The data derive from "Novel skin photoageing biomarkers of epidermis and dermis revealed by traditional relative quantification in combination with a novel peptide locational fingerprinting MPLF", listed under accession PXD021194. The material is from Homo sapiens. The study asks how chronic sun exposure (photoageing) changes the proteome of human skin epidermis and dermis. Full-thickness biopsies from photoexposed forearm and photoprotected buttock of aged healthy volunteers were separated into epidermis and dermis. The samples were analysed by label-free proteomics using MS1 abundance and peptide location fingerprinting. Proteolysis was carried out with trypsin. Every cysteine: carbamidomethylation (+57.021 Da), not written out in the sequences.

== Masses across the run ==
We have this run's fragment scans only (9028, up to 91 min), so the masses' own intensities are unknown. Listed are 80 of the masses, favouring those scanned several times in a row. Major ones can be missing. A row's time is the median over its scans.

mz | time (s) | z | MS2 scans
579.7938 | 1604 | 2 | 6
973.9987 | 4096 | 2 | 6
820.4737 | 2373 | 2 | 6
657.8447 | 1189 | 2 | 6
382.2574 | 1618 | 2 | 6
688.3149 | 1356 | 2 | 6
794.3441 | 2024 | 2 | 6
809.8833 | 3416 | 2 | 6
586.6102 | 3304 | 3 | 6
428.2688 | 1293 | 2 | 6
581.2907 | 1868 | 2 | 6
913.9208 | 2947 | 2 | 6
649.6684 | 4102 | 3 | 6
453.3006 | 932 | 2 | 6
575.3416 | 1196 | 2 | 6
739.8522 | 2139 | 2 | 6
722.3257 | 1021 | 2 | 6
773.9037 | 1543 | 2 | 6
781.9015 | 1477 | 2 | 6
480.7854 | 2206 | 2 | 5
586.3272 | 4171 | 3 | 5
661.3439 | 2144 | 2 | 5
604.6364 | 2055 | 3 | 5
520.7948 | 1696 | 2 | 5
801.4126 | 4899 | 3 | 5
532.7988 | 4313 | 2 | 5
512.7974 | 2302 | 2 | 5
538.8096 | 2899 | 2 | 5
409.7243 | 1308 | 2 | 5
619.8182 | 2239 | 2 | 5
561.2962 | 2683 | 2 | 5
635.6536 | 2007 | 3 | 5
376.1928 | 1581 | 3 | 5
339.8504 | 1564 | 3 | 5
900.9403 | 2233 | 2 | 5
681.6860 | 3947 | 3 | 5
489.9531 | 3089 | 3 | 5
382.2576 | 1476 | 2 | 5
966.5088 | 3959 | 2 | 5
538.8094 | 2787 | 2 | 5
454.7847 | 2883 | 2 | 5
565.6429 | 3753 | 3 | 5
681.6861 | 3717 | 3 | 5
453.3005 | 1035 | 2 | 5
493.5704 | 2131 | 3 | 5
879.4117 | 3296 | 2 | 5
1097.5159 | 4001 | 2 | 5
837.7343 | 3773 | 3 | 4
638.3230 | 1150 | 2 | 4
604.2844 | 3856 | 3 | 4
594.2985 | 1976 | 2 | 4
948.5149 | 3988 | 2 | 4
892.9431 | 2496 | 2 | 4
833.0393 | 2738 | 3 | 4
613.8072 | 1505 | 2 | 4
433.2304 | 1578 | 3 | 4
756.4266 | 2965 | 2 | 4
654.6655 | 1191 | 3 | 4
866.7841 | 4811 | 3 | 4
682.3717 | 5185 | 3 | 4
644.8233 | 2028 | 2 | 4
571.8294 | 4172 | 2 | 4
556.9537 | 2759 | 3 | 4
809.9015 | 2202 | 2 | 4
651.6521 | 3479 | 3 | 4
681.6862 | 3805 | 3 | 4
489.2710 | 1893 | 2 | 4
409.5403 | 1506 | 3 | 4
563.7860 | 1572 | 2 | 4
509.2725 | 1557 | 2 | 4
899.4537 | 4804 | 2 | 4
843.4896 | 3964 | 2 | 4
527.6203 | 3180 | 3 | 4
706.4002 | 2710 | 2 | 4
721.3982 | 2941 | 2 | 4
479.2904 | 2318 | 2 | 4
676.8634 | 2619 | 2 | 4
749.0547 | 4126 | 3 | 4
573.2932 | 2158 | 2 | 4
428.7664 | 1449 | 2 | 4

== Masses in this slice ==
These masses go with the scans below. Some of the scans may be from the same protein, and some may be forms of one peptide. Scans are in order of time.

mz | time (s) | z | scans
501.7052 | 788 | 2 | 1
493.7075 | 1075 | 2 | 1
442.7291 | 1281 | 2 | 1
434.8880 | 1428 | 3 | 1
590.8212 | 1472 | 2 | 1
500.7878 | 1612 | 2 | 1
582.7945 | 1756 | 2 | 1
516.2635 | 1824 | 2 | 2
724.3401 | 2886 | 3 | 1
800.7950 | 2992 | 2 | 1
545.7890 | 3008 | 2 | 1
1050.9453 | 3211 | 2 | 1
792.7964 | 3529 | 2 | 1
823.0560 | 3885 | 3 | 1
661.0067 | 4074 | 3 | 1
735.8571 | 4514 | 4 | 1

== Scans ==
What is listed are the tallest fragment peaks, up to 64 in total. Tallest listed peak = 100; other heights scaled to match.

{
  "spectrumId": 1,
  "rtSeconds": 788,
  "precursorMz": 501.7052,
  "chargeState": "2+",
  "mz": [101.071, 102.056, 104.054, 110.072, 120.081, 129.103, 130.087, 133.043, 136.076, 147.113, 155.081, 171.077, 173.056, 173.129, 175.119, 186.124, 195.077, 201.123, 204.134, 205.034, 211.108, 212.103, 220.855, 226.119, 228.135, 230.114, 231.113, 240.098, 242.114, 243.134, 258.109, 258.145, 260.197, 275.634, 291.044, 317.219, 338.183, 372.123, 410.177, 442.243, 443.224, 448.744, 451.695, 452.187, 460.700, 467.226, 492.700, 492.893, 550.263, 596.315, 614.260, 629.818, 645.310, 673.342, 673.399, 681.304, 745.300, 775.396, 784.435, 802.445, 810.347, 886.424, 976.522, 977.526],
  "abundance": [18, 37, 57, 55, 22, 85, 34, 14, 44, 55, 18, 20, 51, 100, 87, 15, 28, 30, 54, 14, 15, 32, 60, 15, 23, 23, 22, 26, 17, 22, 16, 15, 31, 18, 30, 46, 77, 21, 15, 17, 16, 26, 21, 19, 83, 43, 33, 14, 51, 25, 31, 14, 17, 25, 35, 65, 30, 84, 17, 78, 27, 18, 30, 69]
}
Ranking:
1. QEMM(ox)EYR [very high, 99%]
Assigned peaks:
  101.071 a1
  102.056 imm. E
  104.054 imm. M
  136.076 imm. Y
  175.119 y1
  230.114 a2
  240.098 b2-H2O
  258.109 b2
  338.183 y2
  372.123 b3-NH3
  467.226 y3
  492.700 parent-H2O++
  550.263 y4-CH4SO
  614.260 y4
  681.304 y5-CH4SO
  745.300 y5
  810.347 y6-CH4SO

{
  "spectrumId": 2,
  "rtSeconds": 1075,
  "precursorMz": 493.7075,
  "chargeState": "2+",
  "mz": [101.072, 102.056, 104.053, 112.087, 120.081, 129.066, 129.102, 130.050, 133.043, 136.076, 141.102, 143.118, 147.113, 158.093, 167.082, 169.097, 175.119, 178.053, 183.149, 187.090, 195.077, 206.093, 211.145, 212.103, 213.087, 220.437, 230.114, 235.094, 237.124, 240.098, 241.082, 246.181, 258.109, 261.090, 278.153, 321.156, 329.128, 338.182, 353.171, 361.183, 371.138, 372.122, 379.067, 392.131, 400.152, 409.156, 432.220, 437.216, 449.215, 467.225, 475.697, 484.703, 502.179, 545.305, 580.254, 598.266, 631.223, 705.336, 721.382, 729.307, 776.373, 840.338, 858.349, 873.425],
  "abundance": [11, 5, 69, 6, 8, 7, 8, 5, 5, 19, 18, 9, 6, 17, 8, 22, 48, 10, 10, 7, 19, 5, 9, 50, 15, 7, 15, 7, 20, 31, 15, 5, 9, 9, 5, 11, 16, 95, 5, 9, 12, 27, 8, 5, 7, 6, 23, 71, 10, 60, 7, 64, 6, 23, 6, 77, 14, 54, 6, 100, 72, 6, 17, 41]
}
Compared with scan 1, the neutral mass is about 16.00 Da lighter. Shared peaks include scan 1's b2, y1, y2 and y3. Moved by the same mass: scan 1's y4 to 598.266, y5 to 729.307.
Ranking:
1. QEMMEYR [very high, 99%]
Assigned peaks:
  101.072 a1
  102.056 imm. E
  104.053 imm. M
  112.087 imm. R-NH3
  136.076 imm. Y
  158.093 y1-NH3
  175.119 y1
  230.114 a2
  240.098 b2-H2O
  241.082 b2-NH3
  258.109 b2
  261.090 EM internal
  321.156 y2-NH3
  338.182 y2
  371.138 b3-H2O
  372.122 b3-NH3
  392.131 EMM internal
  449.215 y3-H2O
  467.225 y3
  484.703 parent-H2O++
  502.179 b4-H2O
  580.254 y4-H2O
  598.266 y4
  631.223 b5-H2O
  729.307 y5
  840.338 y6-H2O
  858.349 y6

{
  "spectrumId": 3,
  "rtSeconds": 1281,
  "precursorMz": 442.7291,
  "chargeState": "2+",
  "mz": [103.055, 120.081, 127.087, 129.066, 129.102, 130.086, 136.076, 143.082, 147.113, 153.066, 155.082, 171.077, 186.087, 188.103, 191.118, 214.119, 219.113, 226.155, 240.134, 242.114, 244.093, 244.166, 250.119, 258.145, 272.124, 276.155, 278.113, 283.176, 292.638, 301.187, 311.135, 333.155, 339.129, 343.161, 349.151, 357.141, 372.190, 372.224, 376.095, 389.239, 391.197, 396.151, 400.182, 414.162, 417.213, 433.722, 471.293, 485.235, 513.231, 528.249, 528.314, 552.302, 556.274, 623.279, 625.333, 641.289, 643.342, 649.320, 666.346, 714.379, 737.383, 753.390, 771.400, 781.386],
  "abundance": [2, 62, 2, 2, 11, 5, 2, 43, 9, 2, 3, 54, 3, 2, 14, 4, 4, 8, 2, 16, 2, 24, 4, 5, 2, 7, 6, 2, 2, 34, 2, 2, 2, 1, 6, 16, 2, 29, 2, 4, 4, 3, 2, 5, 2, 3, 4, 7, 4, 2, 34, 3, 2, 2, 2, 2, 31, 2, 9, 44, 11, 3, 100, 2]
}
Ranking:
1. FANYIEK [very high, 99%]
Assigned peaks:
  120.081 imm. F
  129.102 y1-H2O
  130.086 y1-NH3
  136.076 imm. Y
  147.113 y1
  191.118 a2
  219.113 b2
  258.145 y2-H2O
  276.155 y2
  333.155 b3
  349.151 ANY internal
  389.239 y3
  391.197 NYI internal
  433.722 parent-H2O++
  552.302 y4
  649.320 y5-NH3
  666.346 y5
  737.383 y6

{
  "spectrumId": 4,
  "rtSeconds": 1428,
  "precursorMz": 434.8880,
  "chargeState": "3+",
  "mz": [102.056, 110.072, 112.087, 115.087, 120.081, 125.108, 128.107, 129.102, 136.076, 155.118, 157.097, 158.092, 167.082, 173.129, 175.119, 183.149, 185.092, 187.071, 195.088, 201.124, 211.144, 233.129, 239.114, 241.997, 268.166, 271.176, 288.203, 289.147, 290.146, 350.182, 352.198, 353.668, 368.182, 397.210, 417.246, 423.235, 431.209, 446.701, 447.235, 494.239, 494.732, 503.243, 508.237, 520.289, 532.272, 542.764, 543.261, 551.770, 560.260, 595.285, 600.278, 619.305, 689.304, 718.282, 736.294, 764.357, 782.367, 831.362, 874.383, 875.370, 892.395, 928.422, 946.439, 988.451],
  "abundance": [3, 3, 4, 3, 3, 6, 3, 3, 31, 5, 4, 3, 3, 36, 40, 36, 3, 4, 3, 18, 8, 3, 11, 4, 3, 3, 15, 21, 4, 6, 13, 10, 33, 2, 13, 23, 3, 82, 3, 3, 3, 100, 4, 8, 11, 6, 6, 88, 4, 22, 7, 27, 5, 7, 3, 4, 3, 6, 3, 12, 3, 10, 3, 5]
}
Ranking:
1. LSPLGEEMRDR [very high, 99%]
Assigned peaks:
  102.056 imm. E
  112.087 imm. R-NH3
  157.097 SP-CO internal
  158.092 y1-NH3
  167.082 SP-H2O internal
  173.129 a2
  175.119 y1
  183.149 PL-CO internal
  185.092 SP internal
  187.071 GE internal
  201.124 b2
  211.144 PL internal
  268.166 PLG internal
  289.147 y4++
  290.146 y2
  353.668 y5++
  368.182 y9+++
  397.210 PLGE internal
  446.701 y7++
  494.239 y8-H2O++
  494.732 y8-NH3++
  503.243 y8++
  542.764 y9-H2O++
  543.261 y9-NH3++
  551.770 y9++
  560.260 y4-NH3
  595.285 y10++
  689.304 y5-NH3
  874.383 y7-H2O
  875.370 y7-NH3
  892.395 y7
  988.451 y8-NH3
Apparently also in the isolation window: THLAPYSDELR, charge 3, m/z 434.55; its peaks: b2 239.114, y2 288.203, b3 352.198, y3 417.246, b4 423.235, b5 520.289, y4 532.272, y5 619.305, y6 782.367

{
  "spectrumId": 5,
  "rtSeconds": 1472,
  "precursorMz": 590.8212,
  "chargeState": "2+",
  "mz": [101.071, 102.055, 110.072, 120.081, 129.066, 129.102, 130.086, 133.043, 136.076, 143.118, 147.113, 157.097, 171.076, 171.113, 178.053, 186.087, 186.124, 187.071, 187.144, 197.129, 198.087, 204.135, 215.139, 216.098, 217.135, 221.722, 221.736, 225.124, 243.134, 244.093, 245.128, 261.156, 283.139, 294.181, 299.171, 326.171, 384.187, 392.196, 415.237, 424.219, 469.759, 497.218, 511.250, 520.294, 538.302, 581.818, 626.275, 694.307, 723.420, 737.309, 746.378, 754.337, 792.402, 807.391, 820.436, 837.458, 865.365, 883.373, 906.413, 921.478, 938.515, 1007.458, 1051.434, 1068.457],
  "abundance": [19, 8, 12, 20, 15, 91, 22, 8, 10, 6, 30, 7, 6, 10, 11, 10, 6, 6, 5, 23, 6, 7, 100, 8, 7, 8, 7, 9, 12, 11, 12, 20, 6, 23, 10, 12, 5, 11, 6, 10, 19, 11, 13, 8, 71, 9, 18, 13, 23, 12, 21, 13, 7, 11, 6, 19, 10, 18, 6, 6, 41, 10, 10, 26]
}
Ranking:
1. EITNGKPFFK [very high, 99%]
Assigned peaks:
  102.055 a1
  120.081 imm. F
  129.102 y1-H2O
  130.086 y1-NH3
  147.113 y1
  186.124 GK internal
  198.087 TN-H2O internal
  215.139 a2
  216.098 TN internal
  217.135 PF-CO internal
  225.124 b2-H2O
  243.134 b2
  245.128 PF internal
  294.181 y2
  326.171 b3-H2O
  392.196 PFF internal
  424.219 y3-NH3
  469.759 y8++
  520.294 y4-H2O
  538.302 y4
  581.818 parent-H2O++
  723.420 y6
  820.436 y7-NH3
  837.458 y7
  921.478 y8-NH3
  938.515 y8

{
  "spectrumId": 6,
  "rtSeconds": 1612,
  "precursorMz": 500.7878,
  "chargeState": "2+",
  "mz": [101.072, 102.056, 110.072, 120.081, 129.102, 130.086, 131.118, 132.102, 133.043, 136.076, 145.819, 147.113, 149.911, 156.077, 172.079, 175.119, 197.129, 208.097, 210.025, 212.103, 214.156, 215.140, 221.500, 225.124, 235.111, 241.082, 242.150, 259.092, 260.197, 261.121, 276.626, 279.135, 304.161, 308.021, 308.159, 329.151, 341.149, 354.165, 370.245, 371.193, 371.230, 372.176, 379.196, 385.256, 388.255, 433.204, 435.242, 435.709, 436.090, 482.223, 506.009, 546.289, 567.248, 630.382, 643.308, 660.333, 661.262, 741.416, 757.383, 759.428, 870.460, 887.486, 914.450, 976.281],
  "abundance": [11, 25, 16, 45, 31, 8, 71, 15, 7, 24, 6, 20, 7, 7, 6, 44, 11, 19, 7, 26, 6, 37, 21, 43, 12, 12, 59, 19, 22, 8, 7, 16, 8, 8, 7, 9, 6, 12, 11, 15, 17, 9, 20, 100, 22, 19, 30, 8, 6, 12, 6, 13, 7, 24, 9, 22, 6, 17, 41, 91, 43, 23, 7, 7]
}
Ranking:
1. LQEEIQLK [very high, 99%]
Assigned peaks:
  101.072 imm. Q
  102.056 imm. E
  129.102 y1-H2O
  130.086 y1-NH3
  147.113 y1
  214.156 a2
  225.124 b2-NH3
  242.150 b2
  260.197 y2
  354.165 b3-NH3
  370.245 y3-H2O
  371.193 b3
  371.230 y3-NH3
  372.176 EEI internal
  388.255 y3
  435.242 y7-H2O++
  482.223 b4-H2O
  630.382 y5
  741.416 y6-H2O
  759.428 y6
  870.460 y7-NH3
  887.486 y7

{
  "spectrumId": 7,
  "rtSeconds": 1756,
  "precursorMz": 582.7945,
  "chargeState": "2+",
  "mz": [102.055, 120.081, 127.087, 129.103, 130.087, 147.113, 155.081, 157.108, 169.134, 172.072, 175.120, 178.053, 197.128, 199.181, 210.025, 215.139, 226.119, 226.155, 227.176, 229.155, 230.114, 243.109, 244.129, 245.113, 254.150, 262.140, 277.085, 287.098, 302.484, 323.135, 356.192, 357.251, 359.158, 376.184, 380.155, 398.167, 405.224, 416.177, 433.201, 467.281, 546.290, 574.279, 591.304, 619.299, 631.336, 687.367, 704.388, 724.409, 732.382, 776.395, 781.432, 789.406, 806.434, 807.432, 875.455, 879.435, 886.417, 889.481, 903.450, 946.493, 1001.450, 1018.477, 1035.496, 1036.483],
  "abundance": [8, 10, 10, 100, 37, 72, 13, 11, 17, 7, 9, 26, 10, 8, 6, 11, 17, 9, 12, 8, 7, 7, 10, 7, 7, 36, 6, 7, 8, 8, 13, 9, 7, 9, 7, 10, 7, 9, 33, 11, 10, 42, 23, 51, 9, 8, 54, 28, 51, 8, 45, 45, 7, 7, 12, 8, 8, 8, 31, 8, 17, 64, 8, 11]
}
Ranking:
1. REFWLGNDK [very high, 99%]
Assigned peaks:
  102.055 imm. E
  120.081 imm. F
  129.103 y1-H2O
  130.087 y1-NH3
  147.113 y1
  172.072 GN internal
  244.129 y2-H2O
  245.113 y2-NH3
  262.140 y2
  287.098 GND internal
  359.158 y3-NH3
  376.184 y3
  405.224 a3
  416.177 y4-NH3
  433.201 y4
  546.290 y5
  574.279 parent-NH3++
  591.304 a4
  619.299 b4
  704.388 a5
  732.382 b5
  789.406 b6
  875.455 a7
  879.435 y7
  886.417 b7-NH3
  903.450 b7
  1001.450 b8-NH3
  1018.477 b8

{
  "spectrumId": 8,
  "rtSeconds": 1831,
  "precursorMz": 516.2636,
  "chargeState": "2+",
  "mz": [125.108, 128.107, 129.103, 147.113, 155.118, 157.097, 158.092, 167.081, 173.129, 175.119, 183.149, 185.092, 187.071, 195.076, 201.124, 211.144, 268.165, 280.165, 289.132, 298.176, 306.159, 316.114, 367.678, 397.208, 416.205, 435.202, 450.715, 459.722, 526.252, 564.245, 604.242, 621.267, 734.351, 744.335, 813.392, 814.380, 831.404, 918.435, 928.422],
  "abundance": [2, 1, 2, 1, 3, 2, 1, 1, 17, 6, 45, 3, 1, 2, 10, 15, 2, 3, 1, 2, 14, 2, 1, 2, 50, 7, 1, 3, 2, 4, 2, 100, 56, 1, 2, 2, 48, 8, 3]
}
Relative to scan 4, the neutral mass is about 271.13 Da lighter. The peaks in common include that scan's b2 and y1. Shifted by that mass, divided by the ion's charge: that scan's y7 to 621.267 (y5 here), y8++ to 367.678 (y6++ here), y9++ to 416.205 (y7++ here), y10++ to 459.722 (y8++ here).
Ranking:
1. LSPLGEEMR [very high, 99%]
Assigned peaks:
  157.097 SP-CO internal
  158.092 y1-NH3
  167.081 SP-H2O internal
  173.129 a2
  175.119 y1
  183.149 PL-CO internal
  185.092 SP internal
  187.071 GE internal
  201.124 b2
  211.144 PL internal
  268.165 PLG internal
  280.165 b3-H2O
  289.132 y2-NH3
  298.176 b3
  306.159 y2
  316.114 GEE internal
  367.678 y6++
  397.208 PLGE internal
  416.205 y7++
  435.202 y3
  450.715 y8-H2O++
  459.722 y8++
  526.252 PLGEE internal
  564.245 y4
  604.242 y5-NH3
  621.267 y5
  734.351 y6
  813.392 y7-H2O
  814.380 y7-NH3
  831.404 y7
  918.435 y8

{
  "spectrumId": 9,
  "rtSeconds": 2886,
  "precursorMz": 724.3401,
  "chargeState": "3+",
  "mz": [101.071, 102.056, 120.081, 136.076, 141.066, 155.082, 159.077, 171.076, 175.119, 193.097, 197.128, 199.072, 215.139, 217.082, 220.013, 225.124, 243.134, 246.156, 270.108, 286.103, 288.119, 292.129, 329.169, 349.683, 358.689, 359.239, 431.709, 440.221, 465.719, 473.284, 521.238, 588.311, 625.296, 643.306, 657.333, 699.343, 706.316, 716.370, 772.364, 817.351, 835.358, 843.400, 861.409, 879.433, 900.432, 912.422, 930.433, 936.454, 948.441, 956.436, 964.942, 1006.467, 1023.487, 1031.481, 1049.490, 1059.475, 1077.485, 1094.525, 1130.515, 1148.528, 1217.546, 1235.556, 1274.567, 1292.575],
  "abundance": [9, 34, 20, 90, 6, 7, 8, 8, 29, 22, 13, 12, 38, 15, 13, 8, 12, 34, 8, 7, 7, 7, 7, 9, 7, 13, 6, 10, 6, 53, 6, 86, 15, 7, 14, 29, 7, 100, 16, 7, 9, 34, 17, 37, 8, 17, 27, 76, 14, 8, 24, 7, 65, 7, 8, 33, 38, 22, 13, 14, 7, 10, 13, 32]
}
Ranking:
1. ELEDRFASEASGYQDNIAR [very high, 99%]
Assigned peaks:
  101.071 imm. Q
  102.056 a1
  120.081 imm. F
  136.076 imm. Y
  141.066 AS-H2O internal
  159.077 AS internal
  175.119 y1
  199.072 SE-H2O internal
  215.139 a2
  217.082 SE internal
  225.124 b2-H2O
  243.134 b2
  246.156 y2
  270.108 ASE-H2O internal
  288.119 ASE internal
  292.129 YQ internal
  349.683 y6-H2O++
  358.689 y6++
  359.239 y3
  431.709 y7-NH3++
  440.221 y7++
  465.719 b8-H2O++
  473.284 y4
  588.311 y5
  625.296 b5-H2O
  643.306 b5
  699.343 y6-NH3
  716.370 y6
  772.364 b6-H2O
  843.400 b7-H2O
  861.409 b7
  879.433 y7
  930.433 b8-H2O
  936.454 y8
  948.441 b8
  956.436 y17-NH3++
  964.942 y17++
  1006.467 y9-NH3
  1023.487 y9
  1049.490 a9
  1059.475 b9-H2O
  1077.485 b9
  1094.525 y10
  1130.515 b10-H2O
  1148.528 b10
  1217.546 b11-H2O
  1235.556 b11
  1274.567 b12-H2O
  1292.575 b12

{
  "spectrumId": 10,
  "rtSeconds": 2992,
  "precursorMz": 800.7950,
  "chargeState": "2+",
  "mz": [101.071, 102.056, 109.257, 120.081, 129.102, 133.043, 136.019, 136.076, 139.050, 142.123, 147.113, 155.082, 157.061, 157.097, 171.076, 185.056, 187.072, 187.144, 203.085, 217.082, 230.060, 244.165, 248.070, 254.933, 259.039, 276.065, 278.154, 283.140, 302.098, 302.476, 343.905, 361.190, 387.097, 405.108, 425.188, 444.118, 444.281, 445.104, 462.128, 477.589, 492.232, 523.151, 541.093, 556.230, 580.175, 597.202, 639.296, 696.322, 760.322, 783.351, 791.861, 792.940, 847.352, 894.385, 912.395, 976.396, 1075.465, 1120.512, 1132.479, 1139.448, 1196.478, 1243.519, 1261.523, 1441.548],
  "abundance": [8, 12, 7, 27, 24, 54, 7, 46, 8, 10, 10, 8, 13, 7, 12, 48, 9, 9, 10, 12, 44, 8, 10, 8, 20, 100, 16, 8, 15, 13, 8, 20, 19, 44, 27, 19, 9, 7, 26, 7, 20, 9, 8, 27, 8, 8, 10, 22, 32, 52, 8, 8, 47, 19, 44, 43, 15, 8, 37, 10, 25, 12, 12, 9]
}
Ranking:
1. CDEGYESGFMM(ox)MK [high, 90%]
Assigned peaks:
  102.056 imm. E
  120.081 imm. F
  129.102 y1-H2O
  133.043 a1
  136.076 imm. Y
  147.113 y1
  187.072 EG internal
  217.082 ES internal
  248.070 a2
  276.065 b2
  278.154 y2
  302.098 DEG internal
  361.190 y3-CH4SO
  387.097 b3-H2O
  405.108 b3
  425.188 y3
  444.118 b4-H2O
  462.128 b4
  492.232 y4-CH4SO
  556.230 y4
  639.296 y5-CH4SO
  696.322 y6-CH4SO
  760.322 y6
  783.351 y7-CH4SO
  847.352 y7
  912.395 y8-CH4SO
  976.396 y8
  1075.465 y9-CH4SO
  1132.479 y10-CH4SO
  1139.448 y9
  1196.478 y10
  1261.523 y11-CH4SO

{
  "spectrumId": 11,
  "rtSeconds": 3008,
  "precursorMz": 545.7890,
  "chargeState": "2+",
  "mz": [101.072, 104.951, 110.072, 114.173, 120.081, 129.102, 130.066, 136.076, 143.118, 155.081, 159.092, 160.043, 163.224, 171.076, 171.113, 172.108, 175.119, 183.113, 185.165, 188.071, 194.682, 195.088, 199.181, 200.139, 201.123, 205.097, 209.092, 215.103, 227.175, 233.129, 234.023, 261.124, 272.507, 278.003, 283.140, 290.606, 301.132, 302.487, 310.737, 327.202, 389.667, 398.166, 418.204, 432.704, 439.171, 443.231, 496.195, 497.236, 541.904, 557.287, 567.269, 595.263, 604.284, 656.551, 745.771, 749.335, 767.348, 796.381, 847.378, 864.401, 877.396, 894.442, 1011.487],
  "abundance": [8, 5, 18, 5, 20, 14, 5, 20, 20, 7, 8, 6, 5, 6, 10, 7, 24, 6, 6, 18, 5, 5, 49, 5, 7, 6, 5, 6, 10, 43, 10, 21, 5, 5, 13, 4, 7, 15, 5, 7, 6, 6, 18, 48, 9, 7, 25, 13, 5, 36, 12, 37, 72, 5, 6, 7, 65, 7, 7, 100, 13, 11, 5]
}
Ranking:
1. LLPYWNER [very high, 99%]
Assigned peaks:
  136.076 imm. Y
  159.092 imm. W
  175.119 y1
  199.181 a2
  227.175 b2
  233.129 PY-CO internal
  261.124 PY internal
  301.132 WN internal
  418.204 y3
  432.704 y6++
  604.284 y4
  749.335 y5-H2O
  767.348 y5
  847.378 y6-NH3
  864.401 y6

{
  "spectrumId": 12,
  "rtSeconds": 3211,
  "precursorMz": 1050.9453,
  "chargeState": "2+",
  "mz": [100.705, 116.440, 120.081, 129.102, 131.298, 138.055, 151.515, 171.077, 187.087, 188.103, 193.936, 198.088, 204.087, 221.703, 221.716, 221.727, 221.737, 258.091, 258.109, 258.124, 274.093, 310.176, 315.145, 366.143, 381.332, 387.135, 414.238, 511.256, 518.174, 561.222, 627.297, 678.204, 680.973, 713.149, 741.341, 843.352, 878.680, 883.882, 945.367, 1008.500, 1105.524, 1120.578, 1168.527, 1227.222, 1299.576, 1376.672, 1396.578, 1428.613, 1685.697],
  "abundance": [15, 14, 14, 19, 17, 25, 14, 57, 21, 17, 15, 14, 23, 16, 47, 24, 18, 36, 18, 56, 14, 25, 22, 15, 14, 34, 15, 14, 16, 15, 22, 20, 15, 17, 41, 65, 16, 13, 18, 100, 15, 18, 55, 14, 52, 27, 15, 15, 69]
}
Ranking:
1. AWGTPCEMCPAVNTSEYK [very high, 99%]
Assigned peaks:
  129.102 y1-H2O
  258.091 PC internal
  258.124 b2
  310.176 y2
  315.145 b3
  387.135 PCE internal
  518.174 PCEM internal
  627.297 y5
  678.204 PCEMC internal
  741.341 y6
  843.352 y14++
  1008.500 y9
  1168.527 y10
  1299.576 y11
  1428.613 y12
  1685.697 y14

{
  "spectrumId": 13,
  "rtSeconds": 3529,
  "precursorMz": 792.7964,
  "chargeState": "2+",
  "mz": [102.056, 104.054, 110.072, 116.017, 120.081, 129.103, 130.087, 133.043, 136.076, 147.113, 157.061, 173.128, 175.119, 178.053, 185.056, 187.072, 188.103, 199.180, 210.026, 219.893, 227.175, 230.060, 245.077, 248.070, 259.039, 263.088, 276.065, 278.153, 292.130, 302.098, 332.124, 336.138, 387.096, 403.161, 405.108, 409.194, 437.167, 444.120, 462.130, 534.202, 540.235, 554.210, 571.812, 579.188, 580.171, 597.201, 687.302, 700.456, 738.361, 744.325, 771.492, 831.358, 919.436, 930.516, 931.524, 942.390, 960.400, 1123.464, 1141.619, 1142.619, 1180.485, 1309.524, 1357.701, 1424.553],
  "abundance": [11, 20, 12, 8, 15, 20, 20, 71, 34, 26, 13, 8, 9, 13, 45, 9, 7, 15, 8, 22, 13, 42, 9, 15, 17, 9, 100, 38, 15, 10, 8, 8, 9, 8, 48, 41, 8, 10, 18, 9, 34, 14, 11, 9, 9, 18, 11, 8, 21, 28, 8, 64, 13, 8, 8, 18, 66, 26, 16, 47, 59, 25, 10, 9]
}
Compared with scan 10, the neutral mass is about 16.00 Da lighter. Shared peaks include that scan's b2, b3, b4, y1 and y2. Shifted by that mass: that scan's y3 to 409.194, y4 to 540.235, y6 to 744.325, y7 to 831.358, y8 to 960.400.
Ranking:
1. CDEGYESGFMMMK [very high, 99%]
Assigned peaks:
  102.056 imm. E
  104.054 imm. M
  120.081 imm. F
  129.103 y1-H2O
  130.087 y1-NH3
  133.043 a1
  136.076 imm. Y
  147.113 y1
  187.072 EG internal
  245.077 DE internal
  248.070 a2
  263.088 MM internal
  276.065 b2
  278.153 y2
  292.130 SGF internal
  302.098 DEG internal
  336.138 GFM internal
  387.096 b3-H2O
  405.108 b3
  409.194 y3
  437.167 GYES internal
  444.120 b4-H2O
  462.130 b4
  540.235 y4
  687.302 y5
  744.325 y6
  831.358 y7
  942.390 y8-H2O
  960.400 y8
  1123.464 y9
  1180.485 y10
  1309.524 y11
  1424.553 y12

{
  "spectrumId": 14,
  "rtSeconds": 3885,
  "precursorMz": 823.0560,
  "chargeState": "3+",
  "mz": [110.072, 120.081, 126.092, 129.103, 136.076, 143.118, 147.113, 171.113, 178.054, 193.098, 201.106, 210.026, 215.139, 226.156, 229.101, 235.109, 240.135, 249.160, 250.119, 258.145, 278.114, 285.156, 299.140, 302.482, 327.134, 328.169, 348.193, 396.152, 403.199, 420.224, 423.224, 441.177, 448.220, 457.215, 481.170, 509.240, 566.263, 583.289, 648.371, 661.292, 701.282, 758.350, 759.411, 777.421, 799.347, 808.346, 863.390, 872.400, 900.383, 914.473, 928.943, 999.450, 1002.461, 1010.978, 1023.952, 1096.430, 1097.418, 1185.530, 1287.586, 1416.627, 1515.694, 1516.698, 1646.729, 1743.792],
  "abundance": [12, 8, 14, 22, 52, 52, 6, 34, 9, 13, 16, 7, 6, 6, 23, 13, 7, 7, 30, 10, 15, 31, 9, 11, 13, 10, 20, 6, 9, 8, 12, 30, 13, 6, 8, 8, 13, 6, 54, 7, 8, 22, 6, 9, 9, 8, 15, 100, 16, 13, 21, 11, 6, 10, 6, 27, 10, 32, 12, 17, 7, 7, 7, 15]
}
Ranking:
1. GLNYYLPMVEEDEHEPKFEK [very high, 99%]
Assigned peaks:
  110.072 imm. H
  120.081 imm. F
  129.103 y1-H2O
  136.076 imm. Y
  143.118 a2
  147.113 y1
  171.113 b2
  201.106 PM-CO internal
  226.156 PK internal
  229.101 PM internal
  250.119 NY-CO internal
  258.145 y2-H2O
  278.114 NY internal
  285.156 b3
  299.140 YY-CO internal
  327.134 YY internal
  328.169 PMV internal
  396.152 EHE internal
  420.224 a4
  423.224 y3
  441.177 NYY internal
  448.220 b4
  457.215 PMVE internal
  648.371 y5
  701.282 PMVEED internal
  758.350 y12++
  759.411 y6-H2O
  777.421 y6
  863.390 y14-H2O++
  872.400 y14++
  914.473 y7
  928.943 y15++
  1287.586 y10
  1416.627 y11
  1515.694 y12
  1516.698 y12 M+1
  1646.729 y13
  1743.792 y14

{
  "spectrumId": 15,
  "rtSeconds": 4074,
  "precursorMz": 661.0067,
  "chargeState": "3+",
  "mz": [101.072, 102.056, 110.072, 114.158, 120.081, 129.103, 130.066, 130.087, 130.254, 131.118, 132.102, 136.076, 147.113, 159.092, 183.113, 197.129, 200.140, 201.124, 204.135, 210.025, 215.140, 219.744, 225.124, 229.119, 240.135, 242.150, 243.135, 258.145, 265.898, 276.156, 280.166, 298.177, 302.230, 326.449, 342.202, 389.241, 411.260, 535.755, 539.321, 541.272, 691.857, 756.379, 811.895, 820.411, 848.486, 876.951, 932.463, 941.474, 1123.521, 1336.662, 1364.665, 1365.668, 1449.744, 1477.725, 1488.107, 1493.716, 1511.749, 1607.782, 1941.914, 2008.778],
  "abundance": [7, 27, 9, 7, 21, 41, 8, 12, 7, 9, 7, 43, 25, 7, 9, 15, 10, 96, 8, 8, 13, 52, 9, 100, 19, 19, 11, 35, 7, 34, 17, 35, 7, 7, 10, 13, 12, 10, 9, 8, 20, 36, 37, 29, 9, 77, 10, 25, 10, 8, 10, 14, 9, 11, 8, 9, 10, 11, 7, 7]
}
Relative to scan 3, the neutral mass is about 1096.55 Da heavier. Recurring here: that scan's y1, y2 and y3.
Ranking:
1. VELQELNDRFANYIEK [very high, 99%]
Assigned peaks:
  101.072 imm. Q
  102.056 imm. E
  120.081 imm. F
  129.103 y1-H2O
  130.087 y1-NH3
  136.076 imm. Y
  147.113 y1
  201.124 a2
  215.140 EL-CO internal
  225.124 EL-H2O internal
  229.119 b2
  242.150 LQ internal
  243.135 EL internal
  258.145 y2-H2O
  276.156 y2
  342.202 b3
  389.241 y3
  691.857 y11++
  756.379 y12++
  811.895 y13-NH3++
  820.411 y13++
  876.951 y14++
  932.463 y15-H2O++
  1511.749 y12

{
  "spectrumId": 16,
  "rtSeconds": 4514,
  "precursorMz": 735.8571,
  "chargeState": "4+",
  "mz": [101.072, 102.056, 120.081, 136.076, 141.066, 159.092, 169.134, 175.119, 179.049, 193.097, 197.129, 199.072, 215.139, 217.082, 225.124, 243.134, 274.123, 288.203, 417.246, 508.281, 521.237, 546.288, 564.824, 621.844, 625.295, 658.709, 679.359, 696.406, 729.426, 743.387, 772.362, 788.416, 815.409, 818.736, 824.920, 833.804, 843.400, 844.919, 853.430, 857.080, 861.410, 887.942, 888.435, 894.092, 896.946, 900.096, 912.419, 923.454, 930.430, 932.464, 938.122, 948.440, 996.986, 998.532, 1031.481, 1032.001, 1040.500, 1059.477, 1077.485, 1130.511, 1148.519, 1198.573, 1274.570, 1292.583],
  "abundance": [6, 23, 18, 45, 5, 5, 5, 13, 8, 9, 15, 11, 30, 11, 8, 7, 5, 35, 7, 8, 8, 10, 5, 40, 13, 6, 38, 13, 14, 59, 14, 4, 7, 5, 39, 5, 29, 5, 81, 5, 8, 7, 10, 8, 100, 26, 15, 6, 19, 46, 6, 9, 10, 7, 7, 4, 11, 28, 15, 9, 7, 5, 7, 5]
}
Against scan 9, the neutral mass is about 769.40 Da heavier. Shared peaks include scan 9's b2, b7, b8, b9, b10, b12 and y1. Moved by the same mass, divided by the ion's charge: scan 9's y6++ to 743.387 (y12++ here), y7++ to 824.920 (y13++ here).
Ranking:
1. ELEDRFASEASGYQDNIARLEEEIR [very high, 99%]
Assigned peaks:
  101.072 imm. Q
  102.056 a1
  120.081 imm. F
  136.076 imm. Y
  175.119 y1
  199.072 SE-H2O internal
  215.139 a2
  217.082 SE internal
  225.124 b2-H2O
  243.134 b2
  288.203 y2
  417.246 y3
  508.281 y8++
  546.288 y4
  564.824 y9++
  621.844 y10++
  625.295 b5-H2O
  679.359 y11++
  743.387 y12++
  772.362 b6-H2O
  788.416 y6
  818.736 y21+++
  824.920 y13++
  843.400 b7-H2O
  844.919 y14-NH3++
  853.430 y14++
  857.080 y22+++
  861.410 b7
  887.942 y15-H2O++
  888.435 y15-NH3++
  896.946 y15++
  900.096 y23+++
  923.454 y16-H2O++
  930.430 b8-H2O
  932.464 y16++
  948.440 b8
  996.986 y17++
  998.532 y8-NH3
  1040.500 y18++
  1059.477 b9-H2O
  1077.485 b9
  1130.511 b10-H2O
  1148.519 b10
  1274.570 b12-H2O
  1292.583 b12

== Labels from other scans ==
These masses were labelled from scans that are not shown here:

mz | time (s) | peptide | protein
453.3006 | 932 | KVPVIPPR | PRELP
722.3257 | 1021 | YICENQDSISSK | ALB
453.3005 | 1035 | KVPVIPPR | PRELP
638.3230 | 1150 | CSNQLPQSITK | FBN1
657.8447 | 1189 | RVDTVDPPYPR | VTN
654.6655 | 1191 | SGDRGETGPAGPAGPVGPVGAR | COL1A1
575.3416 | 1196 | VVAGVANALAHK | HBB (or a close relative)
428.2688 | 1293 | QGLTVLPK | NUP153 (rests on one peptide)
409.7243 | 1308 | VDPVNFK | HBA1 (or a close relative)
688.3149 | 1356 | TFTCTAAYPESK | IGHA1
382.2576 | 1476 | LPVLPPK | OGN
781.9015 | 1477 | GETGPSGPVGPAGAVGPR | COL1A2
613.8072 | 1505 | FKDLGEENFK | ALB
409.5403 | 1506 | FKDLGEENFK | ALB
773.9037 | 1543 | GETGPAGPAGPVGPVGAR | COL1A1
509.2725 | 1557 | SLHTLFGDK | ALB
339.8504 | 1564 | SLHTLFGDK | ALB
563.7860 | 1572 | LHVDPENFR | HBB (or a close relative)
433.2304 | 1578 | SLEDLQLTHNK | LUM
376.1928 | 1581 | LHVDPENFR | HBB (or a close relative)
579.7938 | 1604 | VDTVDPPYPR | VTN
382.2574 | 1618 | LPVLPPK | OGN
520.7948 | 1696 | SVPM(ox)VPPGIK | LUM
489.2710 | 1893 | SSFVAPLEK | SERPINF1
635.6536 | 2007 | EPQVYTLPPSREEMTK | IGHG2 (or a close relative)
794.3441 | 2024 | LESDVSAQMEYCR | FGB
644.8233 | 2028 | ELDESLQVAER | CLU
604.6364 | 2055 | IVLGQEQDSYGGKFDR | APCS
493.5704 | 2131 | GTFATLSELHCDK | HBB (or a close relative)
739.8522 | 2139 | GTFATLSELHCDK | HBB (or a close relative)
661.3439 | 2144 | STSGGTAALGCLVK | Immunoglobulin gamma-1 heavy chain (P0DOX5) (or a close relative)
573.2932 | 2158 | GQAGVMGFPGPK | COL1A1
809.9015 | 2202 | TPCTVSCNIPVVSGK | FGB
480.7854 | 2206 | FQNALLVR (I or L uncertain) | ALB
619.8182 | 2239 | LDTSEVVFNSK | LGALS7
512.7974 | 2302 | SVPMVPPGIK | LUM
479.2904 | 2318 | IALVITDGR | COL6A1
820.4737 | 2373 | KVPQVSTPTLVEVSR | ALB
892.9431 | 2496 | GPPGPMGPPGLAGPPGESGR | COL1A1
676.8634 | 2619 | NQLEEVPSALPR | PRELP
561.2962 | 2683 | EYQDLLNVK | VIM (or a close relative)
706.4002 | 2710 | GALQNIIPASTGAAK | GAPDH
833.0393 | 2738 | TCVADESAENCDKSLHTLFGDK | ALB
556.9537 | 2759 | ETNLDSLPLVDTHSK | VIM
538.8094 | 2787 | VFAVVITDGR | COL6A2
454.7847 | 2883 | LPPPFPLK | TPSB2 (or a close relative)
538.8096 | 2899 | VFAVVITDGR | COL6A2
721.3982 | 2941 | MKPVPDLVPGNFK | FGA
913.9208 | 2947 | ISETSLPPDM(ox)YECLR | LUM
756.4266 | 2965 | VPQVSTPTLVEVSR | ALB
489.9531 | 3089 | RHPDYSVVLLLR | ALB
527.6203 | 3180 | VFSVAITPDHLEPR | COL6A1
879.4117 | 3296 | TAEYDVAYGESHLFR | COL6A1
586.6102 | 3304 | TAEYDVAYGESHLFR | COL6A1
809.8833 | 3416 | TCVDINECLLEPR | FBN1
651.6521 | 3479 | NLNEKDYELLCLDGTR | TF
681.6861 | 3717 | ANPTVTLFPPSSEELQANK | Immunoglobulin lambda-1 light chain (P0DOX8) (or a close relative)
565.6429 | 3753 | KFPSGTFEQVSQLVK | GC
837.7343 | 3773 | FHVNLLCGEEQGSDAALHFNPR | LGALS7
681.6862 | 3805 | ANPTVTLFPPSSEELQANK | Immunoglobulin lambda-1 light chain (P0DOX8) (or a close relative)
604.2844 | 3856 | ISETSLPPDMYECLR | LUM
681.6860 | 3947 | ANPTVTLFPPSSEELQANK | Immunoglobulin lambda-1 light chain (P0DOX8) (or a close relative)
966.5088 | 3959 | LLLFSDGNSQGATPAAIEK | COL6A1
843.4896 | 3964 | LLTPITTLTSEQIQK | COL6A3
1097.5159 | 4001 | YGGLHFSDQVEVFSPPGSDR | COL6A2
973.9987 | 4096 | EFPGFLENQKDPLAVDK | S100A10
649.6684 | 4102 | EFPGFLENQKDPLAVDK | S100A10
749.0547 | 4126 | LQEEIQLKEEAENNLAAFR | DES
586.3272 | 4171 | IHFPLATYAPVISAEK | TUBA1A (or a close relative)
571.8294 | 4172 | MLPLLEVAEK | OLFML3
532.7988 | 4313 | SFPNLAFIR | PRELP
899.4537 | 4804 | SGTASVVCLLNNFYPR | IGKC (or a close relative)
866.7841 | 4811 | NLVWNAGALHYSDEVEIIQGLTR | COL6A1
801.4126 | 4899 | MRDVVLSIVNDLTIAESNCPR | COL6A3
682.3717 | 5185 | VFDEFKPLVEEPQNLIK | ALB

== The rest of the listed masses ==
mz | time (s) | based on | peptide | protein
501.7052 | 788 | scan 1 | QEMM(ox)EYR | DES
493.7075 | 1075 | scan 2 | QEMMEYR | DES
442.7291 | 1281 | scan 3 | FANYIEK | DES
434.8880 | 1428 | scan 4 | LSPLGEEMRDR | APOA1
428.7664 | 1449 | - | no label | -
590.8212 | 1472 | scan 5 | EITNGKPFFK | FBN1
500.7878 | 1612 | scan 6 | LQEEIQLK | DES
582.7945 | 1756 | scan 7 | REFWLGNDK | FGL2
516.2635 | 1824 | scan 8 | LSPLGEEMR | APOA1
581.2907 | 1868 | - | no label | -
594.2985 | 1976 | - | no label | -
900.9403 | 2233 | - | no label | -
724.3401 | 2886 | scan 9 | ELEDRFASEASGYQDNIAR | DES
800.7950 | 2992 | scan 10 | CDEGYESGFMM(ox)MK | FBN1
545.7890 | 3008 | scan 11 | LLPYWNER | BPGM
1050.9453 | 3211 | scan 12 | AWGTPCEMCPAVNTSEYK | FBN1
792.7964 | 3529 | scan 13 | CDEGYESGFMMMK | FBN1
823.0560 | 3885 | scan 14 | GLNYYLPMVEEDEHEPKFEK | SPTA1
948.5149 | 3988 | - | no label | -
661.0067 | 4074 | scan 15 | VELQELNDRFANYIEK | DES
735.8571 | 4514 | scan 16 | ELEDRFASEASGYQDNIARLEEEIR | DES

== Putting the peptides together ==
- Scans 1, 2, 3, 6, 9, 15 and 16: 6 peptides of Desmin (DES, P17661). These scans cover residues 110-125, 194-201, 319-325 and 351-375 of its 470 residues.
- Scans 4 and 8: 2 peptides of Apolipoprotein A-I (APOA1, P02647). These scans cover residues 165-175 of its 267 residues.
- Scans 5, 10, 12 and 13: 3 peptides of Fibrillin-1 (FBN1, P35555). These scans cover residues 1018-1027, 1097-1109 and 1569-1586 of its 2871 residues.